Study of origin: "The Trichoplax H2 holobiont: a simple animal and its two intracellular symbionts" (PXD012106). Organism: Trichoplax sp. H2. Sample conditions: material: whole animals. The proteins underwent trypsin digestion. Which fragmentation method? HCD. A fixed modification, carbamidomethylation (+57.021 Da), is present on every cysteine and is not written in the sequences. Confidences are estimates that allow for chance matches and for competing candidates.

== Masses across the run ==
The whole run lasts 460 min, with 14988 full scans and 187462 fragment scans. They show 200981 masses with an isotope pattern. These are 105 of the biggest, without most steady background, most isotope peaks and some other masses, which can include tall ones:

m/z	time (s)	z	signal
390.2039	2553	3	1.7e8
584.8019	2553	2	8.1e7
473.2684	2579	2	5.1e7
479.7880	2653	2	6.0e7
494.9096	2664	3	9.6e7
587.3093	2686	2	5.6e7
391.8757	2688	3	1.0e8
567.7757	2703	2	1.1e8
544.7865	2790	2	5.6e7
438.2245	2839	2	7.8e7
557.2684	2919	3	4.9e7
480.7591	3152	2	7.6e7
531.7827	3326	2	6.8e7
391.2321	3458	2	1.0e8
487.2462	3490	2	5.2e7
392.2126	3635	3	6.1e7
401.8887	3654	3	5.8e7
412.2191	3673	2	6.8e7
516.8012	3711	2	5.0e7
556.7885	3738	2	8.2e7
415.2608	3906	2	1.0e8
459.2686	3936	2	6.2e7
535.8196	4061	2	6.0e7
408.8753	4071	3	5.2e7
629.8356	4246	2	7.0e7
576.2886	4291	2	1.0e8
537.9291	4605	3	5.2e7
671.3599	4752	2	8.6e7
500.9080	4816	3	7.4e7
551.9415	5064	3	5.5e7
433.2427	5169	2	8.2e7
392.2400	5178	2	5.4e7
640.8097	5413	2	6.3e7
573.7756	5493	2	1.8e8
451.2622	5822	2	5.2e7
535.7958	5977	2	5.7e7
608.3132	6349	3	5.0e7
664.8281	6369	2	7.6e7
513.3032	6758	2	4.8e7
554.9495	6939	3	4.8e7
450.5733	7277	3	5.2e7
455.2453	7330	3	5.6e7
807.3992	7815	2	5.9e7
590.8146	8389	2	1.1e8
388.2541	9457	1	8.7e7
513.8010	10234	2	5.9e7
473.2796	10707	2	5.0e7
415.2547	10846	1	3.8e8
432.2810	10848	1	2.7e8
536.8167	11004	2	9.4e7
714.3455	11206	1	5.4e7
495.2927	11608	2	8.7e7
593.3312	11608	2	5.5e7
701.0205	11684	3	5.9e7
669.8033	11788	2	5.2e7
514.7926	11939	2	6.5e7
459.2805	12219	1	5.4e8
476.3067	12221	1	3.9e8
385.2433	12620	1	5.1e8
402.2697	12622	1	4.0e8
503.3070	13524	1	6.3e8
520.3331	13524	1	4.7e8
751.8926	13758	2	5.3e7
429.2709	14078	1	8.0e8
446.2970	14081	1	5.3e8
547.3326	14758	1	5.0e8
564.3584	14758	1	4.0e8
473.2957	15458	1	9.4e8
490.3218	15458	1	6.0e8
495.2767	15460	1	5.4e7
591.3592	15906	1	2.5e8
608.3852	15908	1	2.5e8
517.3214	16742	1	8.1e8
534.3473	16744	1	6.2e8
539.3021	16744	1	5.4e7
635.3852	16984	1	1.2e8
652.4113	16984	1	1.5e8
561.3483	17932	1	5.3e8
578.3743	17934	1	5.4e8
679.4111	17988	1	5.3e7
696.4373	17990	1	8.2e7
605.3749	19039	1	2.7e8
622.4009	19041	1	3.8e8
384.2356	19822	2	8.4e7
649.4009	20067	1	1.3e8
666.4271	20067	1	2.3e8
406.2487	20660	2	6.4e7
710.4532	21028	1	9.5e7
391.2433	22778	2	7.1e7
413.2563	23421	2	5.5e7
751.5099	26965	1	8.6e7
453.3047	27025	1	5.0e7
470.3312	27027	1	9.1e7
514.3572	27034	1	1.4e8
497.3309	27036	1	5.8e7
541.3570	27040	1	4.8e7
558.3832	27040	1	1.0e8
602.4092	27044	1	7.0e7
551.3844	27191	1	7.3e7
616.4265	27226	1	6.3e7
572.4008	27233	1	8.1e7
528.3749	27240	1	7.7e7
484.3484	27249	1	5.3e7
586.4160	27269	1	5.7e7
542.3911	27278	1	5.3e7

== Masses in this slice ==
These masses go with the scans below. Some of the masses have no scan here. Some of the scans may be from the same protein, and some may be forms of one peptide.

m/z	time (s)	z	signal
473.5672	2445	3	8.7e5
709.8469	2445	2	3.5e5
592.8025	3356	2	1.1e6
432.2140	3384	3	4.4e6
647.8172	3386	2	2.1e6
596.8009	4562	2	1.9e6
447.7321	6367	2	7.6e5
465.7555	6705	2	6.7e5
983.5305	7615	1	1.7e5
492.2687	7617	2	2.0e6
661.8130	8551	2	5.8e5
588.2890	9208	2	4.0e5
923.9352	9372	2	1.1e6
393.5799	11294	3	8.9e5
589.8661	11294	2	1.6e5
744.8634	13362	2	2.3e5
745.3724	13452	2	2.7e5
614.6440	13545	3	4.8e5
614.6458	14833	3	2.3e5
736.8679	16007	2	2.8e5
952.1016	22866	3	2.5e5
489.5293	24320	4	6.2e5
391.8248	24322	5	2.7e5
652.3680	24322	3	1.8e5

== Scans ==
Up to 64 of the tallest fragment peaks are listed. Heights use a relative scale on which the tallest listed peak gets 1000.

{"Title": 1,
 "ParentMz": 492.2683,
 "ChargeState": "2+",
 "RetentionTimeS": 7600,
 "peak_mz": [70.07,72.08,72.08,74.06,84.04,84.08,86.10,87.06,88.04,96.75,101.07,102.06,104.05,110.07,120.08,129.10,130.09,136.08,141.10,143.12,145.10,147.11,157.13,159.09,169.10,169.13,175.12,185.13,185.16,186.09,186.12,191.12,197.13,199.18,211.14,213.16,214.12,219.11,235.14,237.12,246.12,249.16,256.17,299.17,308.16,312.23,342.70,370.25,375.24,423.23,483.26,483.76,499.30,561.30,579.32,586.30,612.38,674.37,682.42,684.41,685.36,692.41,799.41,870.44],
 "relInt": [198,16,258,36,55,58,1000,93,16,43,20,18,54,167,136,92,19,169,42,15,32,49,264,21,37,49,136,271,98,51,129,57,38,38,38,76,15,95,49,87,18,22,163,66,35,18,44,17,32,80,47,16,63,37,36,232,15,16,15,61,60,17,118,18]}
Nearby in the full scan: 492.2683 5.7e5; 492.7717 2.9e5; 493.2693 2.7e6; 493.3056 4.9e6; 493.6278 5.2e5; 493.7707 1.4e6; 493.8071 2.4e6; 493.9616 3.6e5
Suggested sequence: LANVYFTR
Assignment confidence: 0.99
Competing matches: none close
Peak assignments:
* 72.08 = imm. V
* 74.06 = imm. T
* 86.10 = imm. L/I
* 87.06 = imm. N
* 120.08 = imm. F
* 136.08 = imm. Y
* 157.13 = a2
* 175.12 = y1
* 185.13 = b2
* 186.09 = internal AN
* 186.12 = internal NV-CO
* 214.12 = internal NV
* 299.17 = b3
* 423.23 = y3
* 483.26 = p-H2O(2+)
* 483.76 = p-NH3(2+)
* 561.30 = b5
* 586.30 = y4
* 685.36 = y5
* 799.41 = y6
* 870.44 = y7

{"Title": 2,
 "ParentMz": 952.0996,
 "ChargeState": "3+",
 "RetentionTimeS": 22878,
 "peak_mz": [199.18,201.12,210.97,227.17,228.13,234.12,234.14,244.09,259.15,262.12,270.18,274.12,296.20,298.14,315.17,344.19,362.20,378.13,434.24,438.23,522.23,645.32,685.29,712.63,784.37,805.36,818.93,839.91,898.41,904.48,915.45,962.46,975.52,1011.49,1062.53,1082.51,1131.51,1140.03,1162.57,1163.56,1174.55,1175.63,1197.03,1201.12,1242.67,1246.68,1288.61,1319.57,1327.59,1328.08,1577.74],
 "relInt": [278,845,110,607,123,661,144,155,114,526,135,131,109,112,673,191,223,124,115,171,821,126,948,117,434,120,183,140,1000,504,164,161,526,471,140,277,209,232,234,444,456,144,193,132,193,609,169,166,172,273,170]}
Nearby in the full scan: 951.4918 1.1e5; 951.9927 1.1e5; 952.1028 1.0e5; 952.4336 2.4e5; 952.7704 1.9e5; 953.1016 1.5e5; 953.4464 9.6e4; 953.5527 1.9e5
Suggested sequence: SINFDDIQNEKDFNYLNVYCQSK
Assignment confidence: 0.90
Competing matches: none close
Peak assignments:
* 201.12 = b2
* 228.13 = internal IN
* 234.12 = internal NF-CO
* 234.14 = y2
* 244.09 = internal NE
* 262.12 = internal NF
* 298.14 = b3-NH3
* 315.17 = b3
* 344.19 = y3-H2O
* 362.20 = y3
* 378.13 = internal FDD
* 522.23 = y4
* 685.29 = y5
* 784.37 = y6
* 805.36 = b7
* 839.91 = y13(2+)
* 898.41 = y7
* 1011.49 = y8
* 1174.55 = y9
* 1197.03 = y19(2+)
* 1288.61 = y10
* 1327.59 = y21(2+)

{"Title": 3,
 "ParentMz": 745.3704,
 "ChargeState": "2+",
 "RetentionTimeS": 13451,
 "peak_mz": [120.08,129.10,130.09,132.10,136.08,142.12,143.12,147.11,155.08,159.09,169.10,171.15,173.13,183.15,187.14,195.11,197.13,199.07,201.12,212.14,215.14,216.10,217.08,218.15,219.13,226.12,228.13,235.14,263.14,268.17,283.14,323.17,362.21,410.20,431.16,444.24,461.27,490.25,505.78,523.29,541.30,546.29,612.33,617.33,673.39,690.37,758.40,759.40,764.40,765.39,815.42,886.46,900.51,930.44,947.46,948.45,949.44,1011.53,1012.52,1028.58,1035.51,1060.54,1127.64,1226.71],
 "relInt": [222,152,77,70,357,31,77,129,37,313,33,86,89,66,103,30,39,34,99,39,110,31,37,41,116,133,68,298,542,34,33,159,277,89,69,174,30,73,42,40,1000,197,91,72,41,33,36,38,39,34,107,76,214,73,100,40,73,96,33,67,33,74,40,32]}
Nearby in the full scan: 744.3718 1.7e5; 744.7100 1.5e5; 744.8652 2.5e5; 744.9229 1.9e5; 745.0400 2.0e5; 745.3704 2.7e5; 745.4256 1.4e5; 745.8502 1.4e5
Suggested sequence: LSEEM[Oxidation]TGLAPPQSL picked at isotope +1
Assignment confidence: 0.80
Competing matches: none close
Peak assignments:
* 132.10 = y1
* 173.13 = a2
* 201.12 = b2
* 219.13 = y2
* 323.17 = internal PPQ
* 410.20 = internal PPQS
* 444.24 = y4
* 523.29 = y5-H2O
* 541.30 = y5
* 612.33 = y6
* 1012.52 = y10-H2O

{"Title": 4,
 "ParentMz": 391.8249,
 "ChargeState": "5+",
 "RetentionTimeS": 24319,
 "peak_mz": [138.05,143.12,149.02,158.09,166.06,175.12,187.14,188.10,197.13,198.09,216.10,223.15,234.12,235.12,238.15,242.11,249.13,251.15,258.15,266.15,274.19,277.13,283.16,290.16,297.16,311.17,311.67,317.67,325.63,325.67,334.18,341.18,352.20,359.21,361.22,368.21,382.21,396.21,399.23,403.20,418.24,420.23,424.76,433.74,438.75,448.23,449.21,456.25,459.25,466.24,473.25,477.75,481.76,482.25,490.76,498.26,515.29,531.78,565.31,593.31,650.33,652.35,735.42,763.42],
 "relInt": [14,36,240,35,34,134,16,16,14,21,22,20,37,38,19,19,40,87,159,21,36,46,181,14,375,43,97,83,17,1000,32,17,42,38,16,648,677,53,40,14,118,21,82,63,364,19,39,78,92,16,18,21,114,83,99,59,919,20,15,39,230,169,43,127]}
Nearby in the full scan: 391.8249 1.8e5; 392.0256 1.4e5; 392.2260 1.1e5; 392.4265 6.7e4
Suggested sequence: RLEGHGILVNTLHPGSVR
Assignment confidence: 0.99
Competing matches: none close
Peak assignments:
* 158.09 = y1-NH3
* 175.12 = y1
* 188.10 = internal NT-CO
* 198.09 = internal NT-H2O
* 216.10 = internal NT
* 223.15 = internal LH-CO
* 235.12 = internal HP
* 242.11 = internal PGS
* 251.15 = internal LH
* 258.15 = y5(2+)
* 274.19 = y2
* 297.16 = b5(2+)
* 317.67 = y6-H2O(2+)
* 325.67 = b6(2+)
* 334.18 = internal TLH-H2O
* 341.18 = internal PGSV
* 352.20 = internal TLH
* 361.22 = y3
* 382.21 = b7(2+)
* 399.23 = b3
* 418.24 = y4
* 433.74 = y8(2+)
* 438.75 = b8(2+)
* 456.25 = b4
* 466.24 = internal NTLH
* 481.76 = y9-H2O(2+)
* 482.25 = y9-NH3(2+)
* 490.76 = y9(2+)
* 498.26 = y5-NH3
* 515.29 = y5
* 531.78 = y10-NH3(2+)
* 593.31 = b5
* 650.33 = b6
* 652.35 = y6
* 735.42 = a7
* 763.42 = b7

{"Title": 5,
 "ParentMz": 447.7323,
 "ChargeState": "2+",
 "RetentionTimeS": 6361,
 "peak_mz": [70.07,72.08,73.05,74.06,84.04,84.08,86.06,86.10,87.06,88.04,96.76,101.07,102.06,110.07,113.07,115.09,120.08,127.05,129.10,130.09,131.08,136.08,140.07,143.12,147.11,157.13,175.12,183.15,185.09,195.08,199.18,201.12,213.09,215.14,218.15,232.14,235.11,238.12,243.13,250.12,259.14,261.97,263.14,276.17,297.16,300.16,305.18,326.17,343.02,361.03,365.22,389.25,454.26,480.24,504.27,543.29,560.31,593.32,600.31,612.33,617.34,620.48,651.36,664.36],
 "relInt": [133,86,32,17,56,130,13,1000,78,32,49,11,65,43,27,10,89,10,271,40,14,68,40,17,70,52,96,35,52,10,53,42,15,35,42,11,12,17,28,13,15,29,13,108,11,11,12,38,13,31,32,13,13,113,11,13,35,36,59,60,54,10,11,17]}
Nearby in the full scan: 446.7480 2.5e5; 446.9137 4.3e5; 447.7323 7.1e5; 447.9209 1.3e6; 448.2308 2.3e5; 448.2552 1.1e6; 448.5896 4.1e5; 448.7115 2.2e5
Suggested sequence: ETAIDFAK
Assignment confidence: 0.99
Competing matches: none close
Peak assignments:
* 74.06 = imm. T
* 84.04 = imm. E-H2O
* 84.08 = imm. K-NH3
* 86.10 = imm. L/I
* 88.04 = imm. D
* 102.06 = a1
* 120.08 = imm. F
* 129.10 = y1-H2O
* 130.09 = y1-NH3
* 147.11 = y1
* 201.12 = y2-NH3
* 213.09 = b2-H2O
* 218.15 = y2
* 300.16 = internal AID
* 365.22 = y3
* 480.24 = y4
* 593.32 = y5
* 664.36 = y6

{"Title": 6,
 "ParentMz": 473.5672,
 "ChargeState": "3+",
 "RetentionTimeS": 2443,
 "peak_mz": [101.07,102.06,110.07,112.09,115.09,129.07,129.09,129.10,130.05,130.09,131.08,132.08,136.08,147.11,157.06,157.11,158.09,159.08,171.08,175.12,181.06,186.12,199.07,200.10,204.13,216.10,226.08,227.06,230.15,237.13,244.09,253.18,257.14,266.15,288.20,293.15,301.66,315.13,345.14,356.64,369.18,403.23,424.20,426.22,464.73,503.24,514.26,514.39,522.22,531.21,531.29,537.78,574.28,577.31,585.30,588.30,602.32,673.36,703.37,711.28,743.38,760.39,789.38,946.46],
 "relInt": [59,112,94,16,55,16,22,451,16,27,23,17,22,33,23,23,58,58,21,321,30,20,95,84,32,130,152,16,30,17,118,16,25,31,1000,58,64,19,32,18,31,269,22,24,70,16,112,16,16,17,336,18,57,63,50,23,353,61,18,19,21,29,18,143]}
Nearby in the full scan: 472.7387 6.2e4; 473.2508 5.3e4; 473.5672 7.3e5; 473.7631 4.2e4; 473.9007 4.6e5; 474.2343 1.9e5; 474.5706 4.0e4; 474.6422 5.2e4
Suggested sequence: NETKGESAAQDIR
Assignment confidence: 0.99
Competing matches: none close
Peak assignments:
* 101.07 = imm. Q
* 102.06 = imm. E
* 112.09 = imm. R-NH3
* 131.08 = internal SA-CO
* 157.11 = y1-H2O
* 158.09 = y1-NH3
* 159.08 = internal SA
* 175.12 = y1
* 186.12 = internal KG
* 200.10 = internal AQ
* 216.10 = a2
* 226.08 = b2-H2O
* 227.06 = b2-NH3
* 230.15 = internal TK
* 244.09 = b2
* 257.14 = y4-H2O(2+)
* 266.15 = y4(2+)
* 288.20 = y2
* 293.15 = y5-NH3(2+)
* 301.66 = y5(2+)
* 315.13 = internal AQD
* 345.14 = b3
* 403.23 = y3
* 514.26 = y4-NH3
* 531.29 = y4
* 537.78 = y10(2+)
* 585.30 = y5-NH3
* 588.30 = y11(2+)
* 602.32 = y5
* 673.36 = y6
* 760.39 = y7
* 946.46 = y9

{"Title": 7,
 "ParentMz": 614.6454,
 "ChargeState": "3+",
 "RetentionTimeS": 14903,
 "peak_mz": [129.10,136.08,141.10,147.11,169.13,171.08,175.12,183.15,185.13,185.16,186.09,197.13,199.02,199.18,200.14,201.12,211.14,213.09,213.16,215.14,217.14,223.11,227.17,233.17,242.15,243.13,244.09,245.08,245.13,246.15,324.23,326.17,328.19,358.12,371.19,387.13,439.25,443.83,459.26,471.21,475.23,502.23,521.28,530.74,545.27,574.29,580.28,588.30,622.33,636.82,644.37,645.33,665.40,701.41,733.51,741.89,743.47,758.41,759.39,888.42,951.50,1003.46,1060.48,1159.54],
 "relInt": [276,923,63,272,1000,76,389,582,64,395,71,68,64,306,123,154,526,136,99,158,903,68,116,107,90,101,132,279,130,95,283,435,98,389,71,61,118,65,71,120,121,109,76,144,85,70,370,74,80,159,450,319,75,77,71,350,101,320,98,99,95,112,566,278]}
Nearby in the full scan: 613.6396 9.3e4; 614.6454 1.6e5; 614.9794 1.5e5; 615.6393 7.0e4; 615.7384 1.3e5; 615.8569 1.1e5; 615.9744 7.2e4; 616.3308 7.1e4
Suggested sequence: QQIIEEALSM[Oxidation]RNEHK
Assignment confidence: 0.50
Competing matches: none close
Peak assignments:
* 129.10 = y1-H2O
* 147.11 = y1
* 1159.54 = b10

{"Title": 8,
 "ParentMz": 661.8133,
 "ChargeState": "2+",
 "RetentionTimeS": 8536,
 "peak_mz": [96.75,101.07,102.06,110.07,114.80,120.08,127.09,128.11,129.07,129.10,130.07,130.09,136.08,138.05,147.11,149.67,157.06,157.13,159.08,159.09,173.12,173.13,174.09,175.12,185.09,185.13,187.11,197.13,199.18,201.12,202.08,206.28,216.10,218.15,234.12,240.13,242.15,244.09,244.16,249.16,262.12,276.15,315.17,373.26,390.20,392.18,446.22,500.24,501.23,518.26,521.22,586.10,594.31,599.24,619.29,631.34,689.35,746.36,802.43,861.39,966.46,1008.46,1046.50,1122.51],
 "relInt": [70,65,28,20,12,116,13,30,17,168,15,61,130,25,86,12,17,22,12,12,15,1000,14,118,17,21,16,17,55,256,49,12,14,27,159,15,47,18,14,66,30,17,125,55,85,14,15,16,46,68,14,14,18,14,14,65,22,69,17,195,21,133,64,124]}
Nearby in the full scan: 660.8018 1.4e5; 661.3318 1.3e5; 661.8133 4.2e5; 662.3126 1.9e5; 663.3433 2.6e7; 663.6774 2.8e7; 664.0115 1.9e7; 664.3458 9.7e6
Suggested sequence: SINFDDIQNEK
Assignment confidence: 0.99
Competing matches: none close
Peak assignments:
* 101.07 = imm. Q
* 102.06 = imm. E
* 120.08 = imm. F
* 129.10 = y1-H2O
* 130.09 = y1-NH3
* 147.11 = y1
* 173.13 = a2
* 201.12 = b2
* 216.10 = internal NE-CO
* 234.12 = internal NF-CO
* 242.15 = internal IQ
* 244.09 = internal NE
* 262.12 = internal NF
* 276.15 = y2
* 315.17 = b3
* 390.20 = y3
* 500.24 = y4-H2O
* 501.23 = y4-NH3
* 518.26 = y4
* 631.34 = y5
* 746.36 = y6
* 861.39 = y7
* 1008.46 = y8
* 1122.51 = y9

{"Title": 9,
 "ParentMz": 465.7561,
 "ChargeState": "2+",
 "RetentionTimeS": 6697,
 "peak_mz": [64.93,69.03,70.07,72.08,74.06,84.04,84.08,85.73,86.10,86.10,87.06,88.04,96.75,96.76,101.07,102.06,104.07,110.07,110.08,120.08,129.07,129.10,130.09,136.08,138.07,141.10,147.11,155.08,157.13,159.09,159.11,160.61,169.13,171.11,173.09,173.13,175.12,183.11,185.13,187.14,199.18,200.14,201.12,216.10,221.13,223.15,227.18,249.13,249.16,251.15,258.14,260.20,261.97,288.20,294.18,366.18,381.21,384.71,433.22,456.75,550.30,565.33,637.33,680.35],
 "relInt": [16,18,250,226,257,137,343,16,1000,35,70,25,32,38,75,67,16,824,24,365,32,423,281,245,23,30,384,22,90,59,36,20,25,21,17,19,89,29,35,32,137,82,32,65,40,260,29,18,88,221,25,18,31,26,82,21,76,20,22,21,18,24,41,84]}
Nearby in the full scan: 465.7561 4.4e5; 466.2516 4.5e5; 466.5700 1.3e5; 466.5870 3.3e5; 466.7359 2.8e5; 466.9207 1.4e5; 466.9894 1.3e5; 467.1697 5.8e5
Suggested sequence: HLDLASFK
Assignment confidence: 0.99
Competing matches: none close
Peak assignments:
* 84.08 = imm. K-NH3
* 86.10 = imm. L/I
* 88.04 = imm. D
* 110.07 = imm. H
* 120.08 = imm. F
* 129.10 = y1-H2O
* 130.09 = y1-NH3
* 147.11 = y1
* 157.13 = internal LA-CO
* 185.13 = internal LA
* 223.15 = a2
* 251.15 = b2
* 294.18 = y2
* 366.18 = b3
* 381.21 = y3
* 456.75 = p-H2O(2+)
* 550.30 = b5
* 565.33 = y5
* 637.33 = b6

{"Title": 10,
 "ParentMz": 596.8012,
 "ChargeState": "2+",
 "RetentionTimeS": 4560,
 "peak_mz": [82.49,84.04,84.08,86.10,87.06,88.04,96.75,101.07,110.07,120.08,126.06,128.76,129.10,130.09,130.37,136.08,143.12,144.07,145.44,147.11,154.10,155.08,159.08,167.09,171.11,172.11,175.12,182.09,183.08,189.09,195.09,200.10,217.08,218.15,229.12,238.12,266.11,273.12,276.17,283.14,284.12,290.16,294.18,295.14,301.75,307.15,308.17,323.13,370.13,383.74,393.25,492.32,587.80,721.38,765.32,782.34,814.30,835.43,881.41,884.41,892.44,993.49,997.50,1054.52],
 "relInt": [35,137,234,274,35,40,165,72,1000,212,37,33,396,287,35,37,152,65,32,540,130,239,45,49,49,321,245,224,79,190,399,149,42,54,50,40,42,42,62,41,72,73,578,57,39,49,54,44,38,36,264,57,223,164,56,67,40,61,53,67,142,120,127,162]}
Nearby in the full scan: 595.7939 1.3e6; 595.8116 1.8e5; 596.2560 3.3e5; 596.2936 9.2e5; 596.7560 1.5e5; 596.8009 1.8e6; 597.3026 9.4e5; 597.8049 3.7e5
Suggested sequence: QATGNDNVVFK
Assignment confidence: 0.99
Competing matches: none close
Peak assignments:
* 84.04 = imm. Q-NH3
* 84.08 = imm. K-NH3
* 87.06 = imm. N
* 88.04 = imm. D
* 101.07 = a1
* 120.08 = imm. F
* 129.10 = y1-H2O
* 130.09 = y1-NH3
* 147.11 = y1
* 159.08 = internal TG
* 172.11 = a2
* 182.09 = b2-H2O
* 183.08 = b2-NH3
* 200.10 = b2
* 273.12 = internal TGN
* 276.17 = y2-H2O
* 283.14 = b3-H2O
* 284.12 = b3-NH3
* 294.18 = y2
* 393.25 = y3
* 492.32 = y4
* 587.80 = p-H2O(2+)
* 721.38 = y6
* 782.34 = b8-H2O
* 835.43 = y7
* 881.41 = b9-H2O
* 892.44 = y8
* 993.49 = y9

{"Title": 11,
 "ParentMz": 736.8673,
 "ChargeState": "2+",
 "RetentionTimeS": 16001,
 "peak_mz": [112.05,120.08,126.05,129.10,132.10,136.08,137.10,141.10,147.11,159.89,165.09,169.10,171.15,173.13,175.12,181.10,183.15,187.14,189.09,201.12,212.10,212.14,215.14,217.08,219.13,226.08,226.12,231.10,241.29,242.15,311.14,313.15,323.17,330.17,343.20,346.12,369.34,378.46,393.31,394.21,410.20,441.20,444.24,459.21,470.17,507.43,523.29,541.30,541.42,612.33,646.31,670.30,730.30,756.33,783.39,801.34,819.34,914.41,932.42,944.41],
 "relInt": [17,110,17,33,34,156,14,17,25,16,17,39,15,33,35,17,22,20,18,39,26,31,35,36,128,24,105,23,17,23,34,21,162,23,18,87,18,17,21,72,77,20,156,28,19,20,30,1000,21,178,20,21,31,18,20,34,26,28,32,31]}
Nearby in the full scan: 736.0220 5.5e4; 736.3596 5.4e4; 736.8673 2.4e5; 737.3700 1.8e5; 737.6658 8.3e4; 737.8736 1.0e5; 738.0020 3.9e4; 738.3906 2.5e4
Suggested sequence: LSEEMTGLAPPQSL
Assignment confidence: 0.99
Competing matches: none close
Peak assignments:
* 132.10 = y1
* 141.10 = internal AP-CO
* 169.10 = internal AP
* 173.13 = a2
* 189.09 = internal SE-CO
* 201.12 = b2
* 217.08 = internal SE
* 219.13 = y2
* 226.12 = internal PQ
* 242.15 = internal GLA
* 313.15 = internal PQS
* 323.17 = internal PPQ
* 330.17 = b3
* 343.20 = internal TGLA
* 346.12 = internal SEE
* 394.21 = internal APPQ
* 410.20 = internal PPQS
* 441.20 = b4-H2O
* 444.24 = y4
* 459.21 = b4
* 523.29 = y5-H2O
* 541.30 = y5
* 612.33 = y6
* 730.30 = b7-H2O
* 932.42 = b9

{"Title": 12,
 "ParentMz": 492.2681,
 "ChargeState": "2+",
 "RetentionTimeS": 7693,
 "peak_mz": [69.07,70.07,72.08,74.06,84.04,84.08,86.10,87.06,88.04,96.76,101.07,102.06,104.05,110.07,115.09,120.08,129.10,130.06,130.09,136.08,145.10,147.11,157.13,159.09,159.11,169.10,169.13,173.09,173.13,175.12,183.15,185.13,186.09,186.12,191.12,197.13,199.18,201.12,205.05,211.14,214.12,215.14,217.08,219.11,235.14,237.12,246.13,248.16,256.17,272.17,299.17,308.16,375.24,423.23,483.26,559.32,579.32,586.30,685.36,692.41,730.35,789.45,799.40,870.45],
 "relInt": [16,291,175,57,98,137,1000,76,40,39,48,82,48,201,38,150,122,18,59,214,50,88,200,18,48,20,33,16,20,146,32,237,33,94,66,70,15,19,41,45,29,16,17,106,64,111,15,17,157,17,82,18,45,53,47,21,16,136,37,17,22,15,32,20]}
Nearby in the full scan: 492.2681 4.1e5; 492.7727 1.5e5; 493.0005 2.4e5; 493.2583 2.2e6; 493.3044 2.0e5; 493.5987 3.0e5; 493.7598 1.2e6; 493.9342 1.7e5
The same precursor as scan 1, but 2 min later. Recurring here: scan 1's b2, b3, y1, y3, y4, y5, y6 and y7.
Suggested sequence: LANVYFTR
Assignment confidence: 0.99
Competing matches: none close
Peak assignments:
* 72.08 = imm. V
* 74.06 = imm. T
* 86.10 = imm. L/I
* 87.06 = imm. N
* 120.08 = imm. F
* 136.08 = imm. Y
* 157.13 = a2
* 175.12 = y1
* 185.13 = b2
* 186.09 = internal AN
* 186.12 = internal NV-CO
* 214.12 = internal NV
* 299.17 = b3
* 423.23 = y3
* 483.26 = p-H2O(2+)
* 586.30 = y4
* 685.36 = y5
* 799.40 = y6
* 870.45 = y7

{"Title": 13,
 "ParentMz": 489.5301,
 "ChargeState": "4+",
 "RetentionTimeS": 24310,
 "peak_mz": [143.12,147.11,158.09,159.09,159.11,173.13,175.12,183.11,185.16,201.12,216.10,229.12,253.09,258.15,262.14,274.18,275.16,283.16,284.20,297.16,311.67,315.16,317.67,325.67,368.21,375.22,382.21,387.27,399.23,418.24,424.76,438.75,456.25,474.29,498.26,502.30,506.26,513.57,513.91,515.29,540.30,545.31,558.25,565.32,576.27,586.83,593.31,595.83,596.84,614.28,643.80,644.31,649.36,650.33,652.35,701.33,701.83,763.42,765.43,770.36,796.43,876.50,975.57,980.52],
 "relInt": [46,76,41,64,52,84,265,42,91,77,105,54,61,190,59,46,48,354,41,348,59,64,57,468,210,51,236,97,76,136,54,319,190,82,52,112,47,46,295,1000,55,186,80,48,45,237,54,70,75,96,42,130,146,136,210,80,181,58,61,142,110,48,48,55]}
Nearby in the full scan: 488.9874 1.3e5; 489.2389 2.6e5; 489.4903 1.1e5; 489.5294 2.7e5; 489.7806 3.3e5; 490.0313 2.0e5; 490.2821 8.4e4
Same neutral mass as scan 4, at another charge and at about the same time. Recurring here: scan 4's b7(2+), b8(2+), y1, y2, y4, y5, y5(2+) and y6.
Suggested sequence: RLEGHGILVNTLHPGSVR
Assignment confidence: 0.99
Competing matches: none close
Peak assignments:
* 158.09 = y1-NH3
* 175.12 = y1
* 216.10 = internal NT
* 258.15 = y5(2+)
* 274.18 = y2
* 284.20 = internal GIL
* 297.16 = b5(2+)
* 315.16 = internal VNT
* 317.67 = y6-H2O(2+)
* 325.67 = b6(2+)
* 382.21 = b7(2+)
* 399.23 = b3
* 418.24 = y4
* 438.75 = b8(2+)
* 456.25 = b4
* 498.26 = y5-NH3
* 515.29 = y5
* 540.30 = y10(2+)
* 545.31 = b10(2+)
* 565.32 = a5
* 586.83 = b11-H2O(2+)
* 593.31 = b5
* 595.83 = b11(2+)
* 596.84 = y11(2+)
* 650.33 = b6
* 652.35 = y6
* 763.42 = b7
* 765.43 = y7
* 876.50 = b8
* 975.57 = b9
* 980.52 = y9

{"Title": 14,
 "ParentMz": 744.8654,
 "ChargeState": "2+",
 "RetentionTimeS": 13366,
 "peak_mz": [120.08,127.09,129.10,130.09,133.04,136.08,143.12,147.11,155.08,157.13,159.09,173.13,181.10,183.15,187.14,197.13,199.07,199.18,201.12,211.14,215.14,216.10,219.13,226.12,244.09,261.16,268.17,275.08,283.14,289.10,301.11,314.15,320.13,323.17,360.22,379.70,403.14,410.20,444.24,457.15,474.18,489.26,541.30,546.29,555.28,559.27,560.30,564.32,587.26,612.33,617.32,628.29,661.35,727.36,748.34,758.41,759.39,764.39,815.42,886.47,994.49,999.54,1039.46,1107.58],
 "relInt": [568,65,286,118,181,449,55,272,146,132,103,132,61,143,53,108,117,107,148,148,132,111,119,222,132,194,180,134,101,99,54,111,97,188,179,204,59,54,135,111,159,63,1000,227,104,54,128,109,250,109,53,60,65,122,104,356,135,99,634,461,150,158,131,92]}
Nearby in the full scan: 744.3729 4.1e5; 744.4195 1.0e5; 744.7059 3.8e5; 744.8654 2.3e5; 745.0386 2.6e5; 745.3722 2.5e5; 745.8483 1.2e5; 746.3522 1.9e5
Relative to scan 11, the neutral mass is about 16.00 Da heavier. Shared peaks include scan 11's b2, y2, y4, y5 and y6.
Suggested sequence: LSEEM[Oxidation]TGLAPPQSL
Assignment confidence: 0.90
Competing matches: none close
Peak assignments:
* 173.13 = a2
* 201.12 = b2
* 219.13 = y2
* 444.24 = y4
* 541.30 = y5
* 612.33 = y6

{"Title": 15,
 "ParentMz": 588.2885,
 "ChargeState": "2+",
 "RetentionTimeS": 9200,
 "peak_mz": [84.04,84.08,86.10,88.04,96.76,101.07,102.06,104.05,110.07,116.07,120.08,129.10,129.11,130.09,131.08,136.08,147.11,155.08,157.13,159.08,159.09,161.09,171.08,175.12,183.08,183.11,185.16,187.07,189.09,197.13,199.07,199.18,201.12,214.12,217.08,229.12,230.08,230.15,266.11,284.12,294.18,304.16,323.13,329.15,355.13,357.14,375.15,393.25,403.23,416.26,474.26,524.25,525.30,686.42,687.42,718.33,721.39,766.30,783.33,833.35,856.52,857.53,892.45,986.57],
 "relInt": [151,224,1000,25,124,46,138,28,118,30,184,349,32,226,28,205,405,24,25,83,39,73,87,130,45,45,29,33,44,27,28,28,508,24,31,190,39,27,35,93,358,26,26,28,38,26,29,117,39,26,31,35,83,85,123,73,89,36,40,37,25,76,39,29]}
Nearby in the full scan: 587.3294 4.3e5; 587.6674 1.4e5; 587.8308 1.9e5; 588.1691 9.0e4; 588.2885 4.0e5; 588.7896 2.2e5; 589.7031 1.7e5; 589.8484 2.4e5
Compared with scan 10, the neutral mass is about 17.03 Da lighter. Shared peaks include that scan's y1, y2, y3, y6 and y8. Shifted by that mass: scan 10's b2 to 183.08.
Suggested sequence: [Gln->pyro-Glu]-QATGNDNVVFK
Assignment confidence: 0.99
Competing matches: none close
Peak assignments:
* 84.04 = a1
* 84.08 = imm. K-NH3
* 88.04 = imm. D
* 101.07 = imm. Q
* 120.08 = imm. F
* 129.10 = y1-H2O
* 130.09 = y1-NH3
* 147.11 = y1
* 155.08 = a2
* 183.08 = b2
* 266.11 = b3-H2O
* 284.12 = b3
* 294.18 = y2
* 323.13 = b4-H2O
* 329.15 = internal DNV
* 393.25 = y3
* 721.39 = y6
* 766.30 = b8-NH3
* 783.33 = b8
* 892.45 = y8

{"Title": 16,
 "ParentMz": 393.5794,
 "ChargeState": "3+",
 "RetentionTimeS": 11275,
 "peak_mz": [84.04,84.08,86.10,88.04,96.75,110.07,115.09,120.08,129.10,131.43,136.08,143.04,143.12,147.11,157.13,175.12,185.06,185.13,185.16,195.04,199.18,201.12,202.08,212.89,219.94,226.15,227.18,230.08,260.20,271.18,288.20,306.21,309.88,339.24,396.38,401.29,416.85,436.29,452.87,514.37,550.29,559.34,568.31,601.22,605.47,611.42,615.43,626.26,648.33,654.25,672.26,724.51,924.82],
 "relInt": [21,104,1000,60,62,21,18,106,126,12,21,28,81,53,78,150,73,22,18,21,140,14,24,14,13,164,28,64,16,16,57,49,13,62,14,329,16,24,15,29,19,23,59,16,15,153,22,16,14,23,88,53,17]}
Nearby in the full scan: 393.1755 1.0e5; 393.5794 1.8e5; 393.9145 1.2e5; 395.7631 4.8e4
Suggested sequence: DNPKLPILIR
Assignment confidence: 0.99
Competing matches: none close
Peak assignments:
* 84.08 = imm. K-NH3
* 86.10 = imm. L/I
* 88.04 = a1
* 175.12 = y1
* 199.18 = internal IL-CO
* 202.08 = a2
* 226.15 = internal PK
* 227.18 = internal IL
* 230.08 = b2
* 271.18 = y2-NH3
* 288.20 = y2
* 306.21 = y5(2+)
* 339.24 = internal PKL
* 401.29 = y3
* 436.29 = internal PKLP
* 514.37 = y4
* 550.29 = b5-H2O
* 568.31 = b5
* 611.42 = y5
* 648.33 = b6-NH3
* 724.51 = y6

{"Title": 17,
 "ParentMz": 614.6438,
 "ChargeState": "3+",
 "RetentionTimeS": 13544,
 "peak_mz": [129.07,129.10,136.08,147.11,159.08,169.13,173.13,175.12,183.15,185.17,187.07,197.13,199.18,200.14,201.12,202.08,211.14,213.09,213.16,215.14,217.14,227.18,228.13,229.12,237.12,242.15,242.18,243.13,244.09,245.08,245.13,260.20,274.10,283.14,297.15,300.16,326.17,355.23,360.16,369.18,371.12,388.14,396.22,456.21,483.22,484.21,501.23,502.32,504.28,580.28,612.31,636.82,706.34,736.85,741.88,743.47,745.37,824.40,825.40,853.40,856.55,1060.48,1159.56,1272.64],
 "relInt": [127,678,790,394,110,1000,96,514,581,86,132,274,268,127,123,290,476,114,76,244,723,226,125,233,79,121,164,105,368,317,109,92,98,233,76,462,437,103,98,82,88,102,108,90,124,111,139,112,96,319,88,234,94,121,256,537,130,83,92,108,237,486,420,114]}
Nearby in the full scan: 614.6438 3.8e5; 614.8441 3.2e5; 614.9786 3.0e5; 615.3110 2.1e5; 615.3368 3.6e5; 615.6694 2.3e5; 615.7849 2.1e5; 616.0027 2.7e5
Suggested sequence: QQIIEEALSM[Oxidation]RNEHK
Assignment confidence: 0.55
Competing matches: none close
Peak assignments:
* 129.10 = y1-H2O
* 147.11 = y1
* 736.85 = y12(2+)
* 1159.56 = b10
Looks chimeric with: GADEILQIEIK (2+), giving b2 129.07, b3 244.09, y2 260.20, y4 502.32, y6 743.47, y7 856.55

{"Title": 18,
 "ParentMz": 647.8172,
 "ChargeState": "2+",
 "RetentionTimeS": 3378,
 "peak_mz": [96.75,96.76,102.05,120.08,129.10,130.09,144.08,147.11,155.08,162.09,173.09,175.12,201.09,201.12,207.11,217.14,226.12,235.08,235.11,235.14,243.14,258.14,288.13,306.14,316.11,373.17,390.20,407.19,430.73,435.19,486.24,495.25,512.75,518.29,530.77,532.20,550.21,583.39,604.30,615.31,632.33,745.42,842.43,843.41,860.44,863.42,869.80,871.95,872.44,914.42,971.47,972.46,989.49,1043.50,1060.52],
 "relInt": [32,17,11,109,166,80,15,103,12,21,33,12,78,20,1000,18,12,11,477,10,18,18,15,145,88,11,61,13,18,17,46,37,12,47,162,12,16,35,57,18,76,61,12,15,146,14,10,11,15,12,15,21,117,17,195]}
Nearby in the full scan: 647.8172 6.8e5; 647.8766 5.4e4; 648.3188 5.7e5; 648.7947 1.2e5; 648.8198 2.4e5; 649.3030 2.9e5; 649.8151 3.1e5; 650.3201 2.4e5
Suggested sequence: SFAEDINKNEK
Assignment confidence: 0.99
Competing matches: none close
Peak assignments:
* 102.05 = imm. E
* 120.08 = imm. F
* 129.10 = y1-H2O
* 130.09 = y1-NH3
* 147.11 = y1
* 173.09 = internal AE-CO
* 201.09 = internal AE
* 207.11 = a2
* 235.11 = b2
* 243.14 = internal NK
* 258.14 = y2-H2O
* 288.13 = b3-H2O
* 306.14 = b3
* 316.11 = internal AED
* 373.17 = y3-NH3
* 390.20 = y3
* 407.19 = a4
* 430.73 = y7(2+)
* 435.19 = b4
* 486.24 = y8-H2O(2+)
* 495.25 = y8(2+)
* 518.29 = y4
* 530.77 = y9(2+)
* 532.20 = b5-H2O
* 550.21 = b5
* 604.30 = y10(2+)
* 615.31 = y5-NH3
* 632.33 = y5
* 745.42 = y6
* 842.43 = y7-H2O
* 843.41 = y7-NH3
* 860.44 = y7
* 971.47 = y8-H2O
* 972.46 = y8-NH3
* 989.49 = y8
* 1043.50 = y9-NH3
* 1060.52 = y9

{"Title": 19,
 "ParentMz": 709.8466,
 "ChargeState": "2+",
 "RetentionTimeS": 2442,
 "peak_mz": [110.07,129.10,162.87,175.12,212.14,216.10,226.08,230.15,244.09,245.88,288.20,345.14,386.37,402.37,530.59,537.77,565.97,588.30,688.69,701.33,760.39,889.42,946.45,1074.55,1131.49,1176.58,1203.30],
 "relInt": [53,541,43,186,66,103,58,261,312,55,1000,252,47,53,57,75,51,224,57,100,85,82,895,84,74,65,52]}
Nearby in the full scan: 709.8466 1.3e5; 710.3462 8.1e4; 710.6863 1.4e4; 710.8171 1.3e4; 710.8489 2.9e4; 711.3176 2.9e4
The same neutral mass as scan 6, in a different charge state and at about the same time. The peaks in common include scan 6's b2, b3, y1, y2, y7, y9, y10(2+) and y11(2+).
Suggested sequence: NETKGESAAQDIR
Assignment confidence: 0.99
Competing matches: none close
Peak assignments:
* 175.12 = y1
* 212.14 = internal TK-H2O
* 216.10 = a2
* 226.08 = b2-H2O
* 230.15 = internal TK
* 244.09 = b2
* 288.20 = y2
* 345.14 = b3
* 537.77 = y10(2+)
* 588.30 = y11(2+)
* 701.33 = p-NH3(2+)
* 760.39 = y7
* 946.45 = y9
* 1074.55 = y10
* 1131.49 = b11

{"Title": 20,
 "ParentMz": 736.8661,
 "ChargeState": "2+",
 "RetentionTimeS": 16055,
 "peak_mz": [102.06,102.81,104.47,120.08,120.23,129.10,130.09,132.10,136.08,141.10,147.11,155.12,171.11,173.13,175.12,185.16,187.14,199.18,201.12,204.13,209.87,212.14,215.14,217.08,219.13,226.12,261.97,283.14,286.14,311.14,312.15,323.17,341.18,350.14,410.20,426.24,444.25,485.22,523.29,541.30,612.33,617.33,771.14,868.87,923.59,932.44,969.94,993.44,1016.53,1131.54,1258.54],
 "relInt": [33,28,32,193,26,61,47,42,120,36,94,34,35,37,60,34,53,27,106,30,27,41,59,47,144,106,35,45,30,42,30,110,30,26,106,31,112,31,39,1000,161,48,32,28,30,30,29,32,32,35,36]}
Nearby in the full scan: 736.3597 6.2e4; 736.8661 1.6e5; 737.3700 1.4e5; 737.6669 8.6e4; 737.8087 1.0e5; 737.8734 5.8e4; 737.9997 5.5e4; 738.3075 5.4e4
Same precursor as scan 11. Shared peaks include scan 11's b2, b9, y1, y2, y4, y5 and y6.
Suggested sequence: LSEEMTGLAPPQSL
Assignment confidence: 0.90
Competing matches: none close
Peak assignments:
* 102.06 = imm. E
* 132.10 = y1
* 171.11 = internal GL
* 173.13 = a2
* 201.12 = b2
* 217.08 = internal SE
* 219.13 = y2
* 226.12 = internal PQ
* 312.15 = b3-H2O
* 323.17 = internal PPQ
* 410.20 = internal PPQS
* 426.24 = y4-H2O
* 444.25 = y4
* 523.29 = y5-H2O
* 541.30 = y5
* 612.33 = y6
* 932.44 = b9

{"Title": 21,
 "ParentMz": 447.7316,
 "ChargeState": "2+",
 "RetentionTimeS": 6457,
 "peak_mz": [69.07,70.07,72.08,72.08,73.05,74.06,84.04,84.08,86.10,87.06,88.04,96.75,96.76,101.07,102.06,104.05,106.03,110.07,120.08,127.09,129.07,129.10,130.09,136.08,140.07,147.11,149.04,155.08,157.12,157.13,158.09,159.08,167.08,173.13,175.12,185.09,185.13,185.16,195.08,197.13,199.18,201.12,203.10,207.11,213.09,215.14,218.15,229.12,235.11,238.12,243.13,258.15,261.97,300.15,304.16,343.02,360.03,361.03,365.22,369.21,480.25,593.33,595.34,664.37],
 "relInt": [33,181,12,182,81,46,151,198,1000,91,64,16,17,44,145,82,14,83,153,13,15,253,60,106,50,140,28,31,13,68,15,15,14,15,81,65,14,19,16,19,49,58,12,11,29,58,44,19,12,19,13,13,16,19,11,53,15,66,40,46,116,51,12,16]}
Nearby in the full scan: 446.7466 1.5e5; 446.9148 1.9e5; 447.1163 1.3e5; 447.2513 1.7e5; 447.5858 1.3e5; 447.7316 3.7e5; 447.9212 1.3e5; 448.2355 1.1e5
The same precursor as scan 5, but 2 min later. Shared peaks include that scan's y1, y2, y3, y4, y5 and y6.
Suggested sequence: ETAIDFAK
Assignment confidence: 0.99
Competing matches: none close
Peak assignments:
* 74.06 = imm. T
* 84.04 = imm. E-H2O
* 84.08 = imm. K-NH3
* 86.10 = imm. L/I
* 88.04 = imm. D
* 102.06 = a1
* 120.08 = imm. F
* 129.10 = y1-H2O
* 130.09 = y1-NH3
* 147.11 = y1
* 157.13 = internal AI-CO
* 185.13 = internal AI
* 201.12 = y2-NH3
* 203.10 = a2
* 213.09 = b2-H2O
* 218.15 = y2
* 229.12 = internal ID
* 300.15 = internal AID
* 365.22 = y3
* 480.25 = y4
* 593.33 = y5
* 664.37 = y6

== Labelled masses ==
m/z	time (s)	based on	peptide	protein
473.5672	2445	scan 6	NETKGESAAQDIR	Retinol dehydrogenase 14 (B3S538)
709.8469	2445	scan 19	NETKGESAAQDIR	Retinol dehydrogenase 14 (B3S538)
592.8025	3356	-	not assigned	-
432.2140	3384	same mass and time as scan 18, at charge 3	SFAEDINKNEK	Retinol dehydrogenase 14 (B3S538)
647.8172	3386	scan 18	SFAEDINKNEK	Retinol dehydrogenase 14 (B3S538)
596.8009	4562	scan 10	QATGNDNVVFK	Retinol dehydrogenase 14 (B3S538)
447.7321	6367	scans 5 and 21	ETAIDFAK	Retinol dehydrogenase 14 (B3S538)
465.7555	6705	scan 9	HLDLASFK	Retinol dehydrogenase 14 (B3S538)
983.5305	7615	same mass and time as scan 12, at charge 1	LANVYFTR	Retinol dehydrogenase 14 (B3S538)
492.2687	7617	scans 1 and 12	LANVYFTR	Retinol dehydrogenase 14 (B3S538)
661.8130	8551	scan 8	SINFDDIQNEK	Retinol dehydrogenase 14 (B3S538)
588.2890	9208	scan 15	[Gln->pyro-Glu]-QATGNDNVVFK	Retinol dehydrogenase 14 (B3S538)
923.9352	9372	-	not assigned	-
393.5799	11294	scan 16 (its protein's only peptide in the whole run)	DNPKLPILIR	NADH dehydrogenase [ubiquinone] 1 alpha subcomplex subunit 2 (B3S6X9) (rests on one peptide)
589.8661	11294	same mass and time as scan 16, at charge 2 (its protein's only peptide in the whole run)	DNPKLPILIR	NADH dehydrogenase [ubiquinone] 1 alpha subcomplex subunit 2 (B3S6X9) (rests on one peptide)
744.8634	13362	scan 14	LSEEM[Oxidation]TGLAPPQSL	Retinol dehydrogenase 14 (B3S538)
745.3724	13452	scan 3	LSEEM[Oxidation]TGLAPPQSL picked at isotope +1 (uncertain)	Retinol dehydrogenase 14 (B3S538), if the peptide is right
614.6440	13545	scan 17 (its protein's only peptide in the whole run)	QQIIEEALSM[Oxidation]RNEHK (uncertain)	Uncharacterized protein (B3RL25), if the peptide is right (rests on one peptide)
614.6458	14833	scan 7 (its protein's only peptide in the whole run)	QQIIEEALSM[Oxidation]RNEHK (only a guess)	Uncharacterized protein (B3RL25), if the peptide is right (rests on one peptide)
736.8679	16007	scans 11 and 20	LSEEMTGLAPPQSL	Retinol dehydrogenase 14 (B3S538)
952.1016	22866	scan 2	SINFDDIQNEKDFNYLNVYCQSK	Retinol dehydrogenase 14 (B3S538)
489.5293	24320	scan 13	RLEGHGILVNTLHPGSVR	Retinol dehydrogenase 14 (B3S538)
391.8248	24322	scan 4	RLEGHGILVNTLHPGSVR	Retinol dehydrogenase 14 (B3S538)
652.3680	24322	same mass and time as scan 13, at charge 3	RLEGHGILVNTLHPGSVR	Retinol dehydrogenase 14 (B3S538)

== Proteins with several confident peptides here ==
- Scans 1, 2, 4, 5, 6, 8, 9, 10, 11, 12, 13, 14, 15, 18, 19, 20 and 21: 10 peptides of Retinol dehydrogenase 14 (TRIADDRAFT_28989, B3S538, Trichoplax adhaerens). These scans cover residues 39-46, 57-88, 92-102, 167-197, 202-219 and 293-306 of its 306 residues. Scan 3 may belong here too.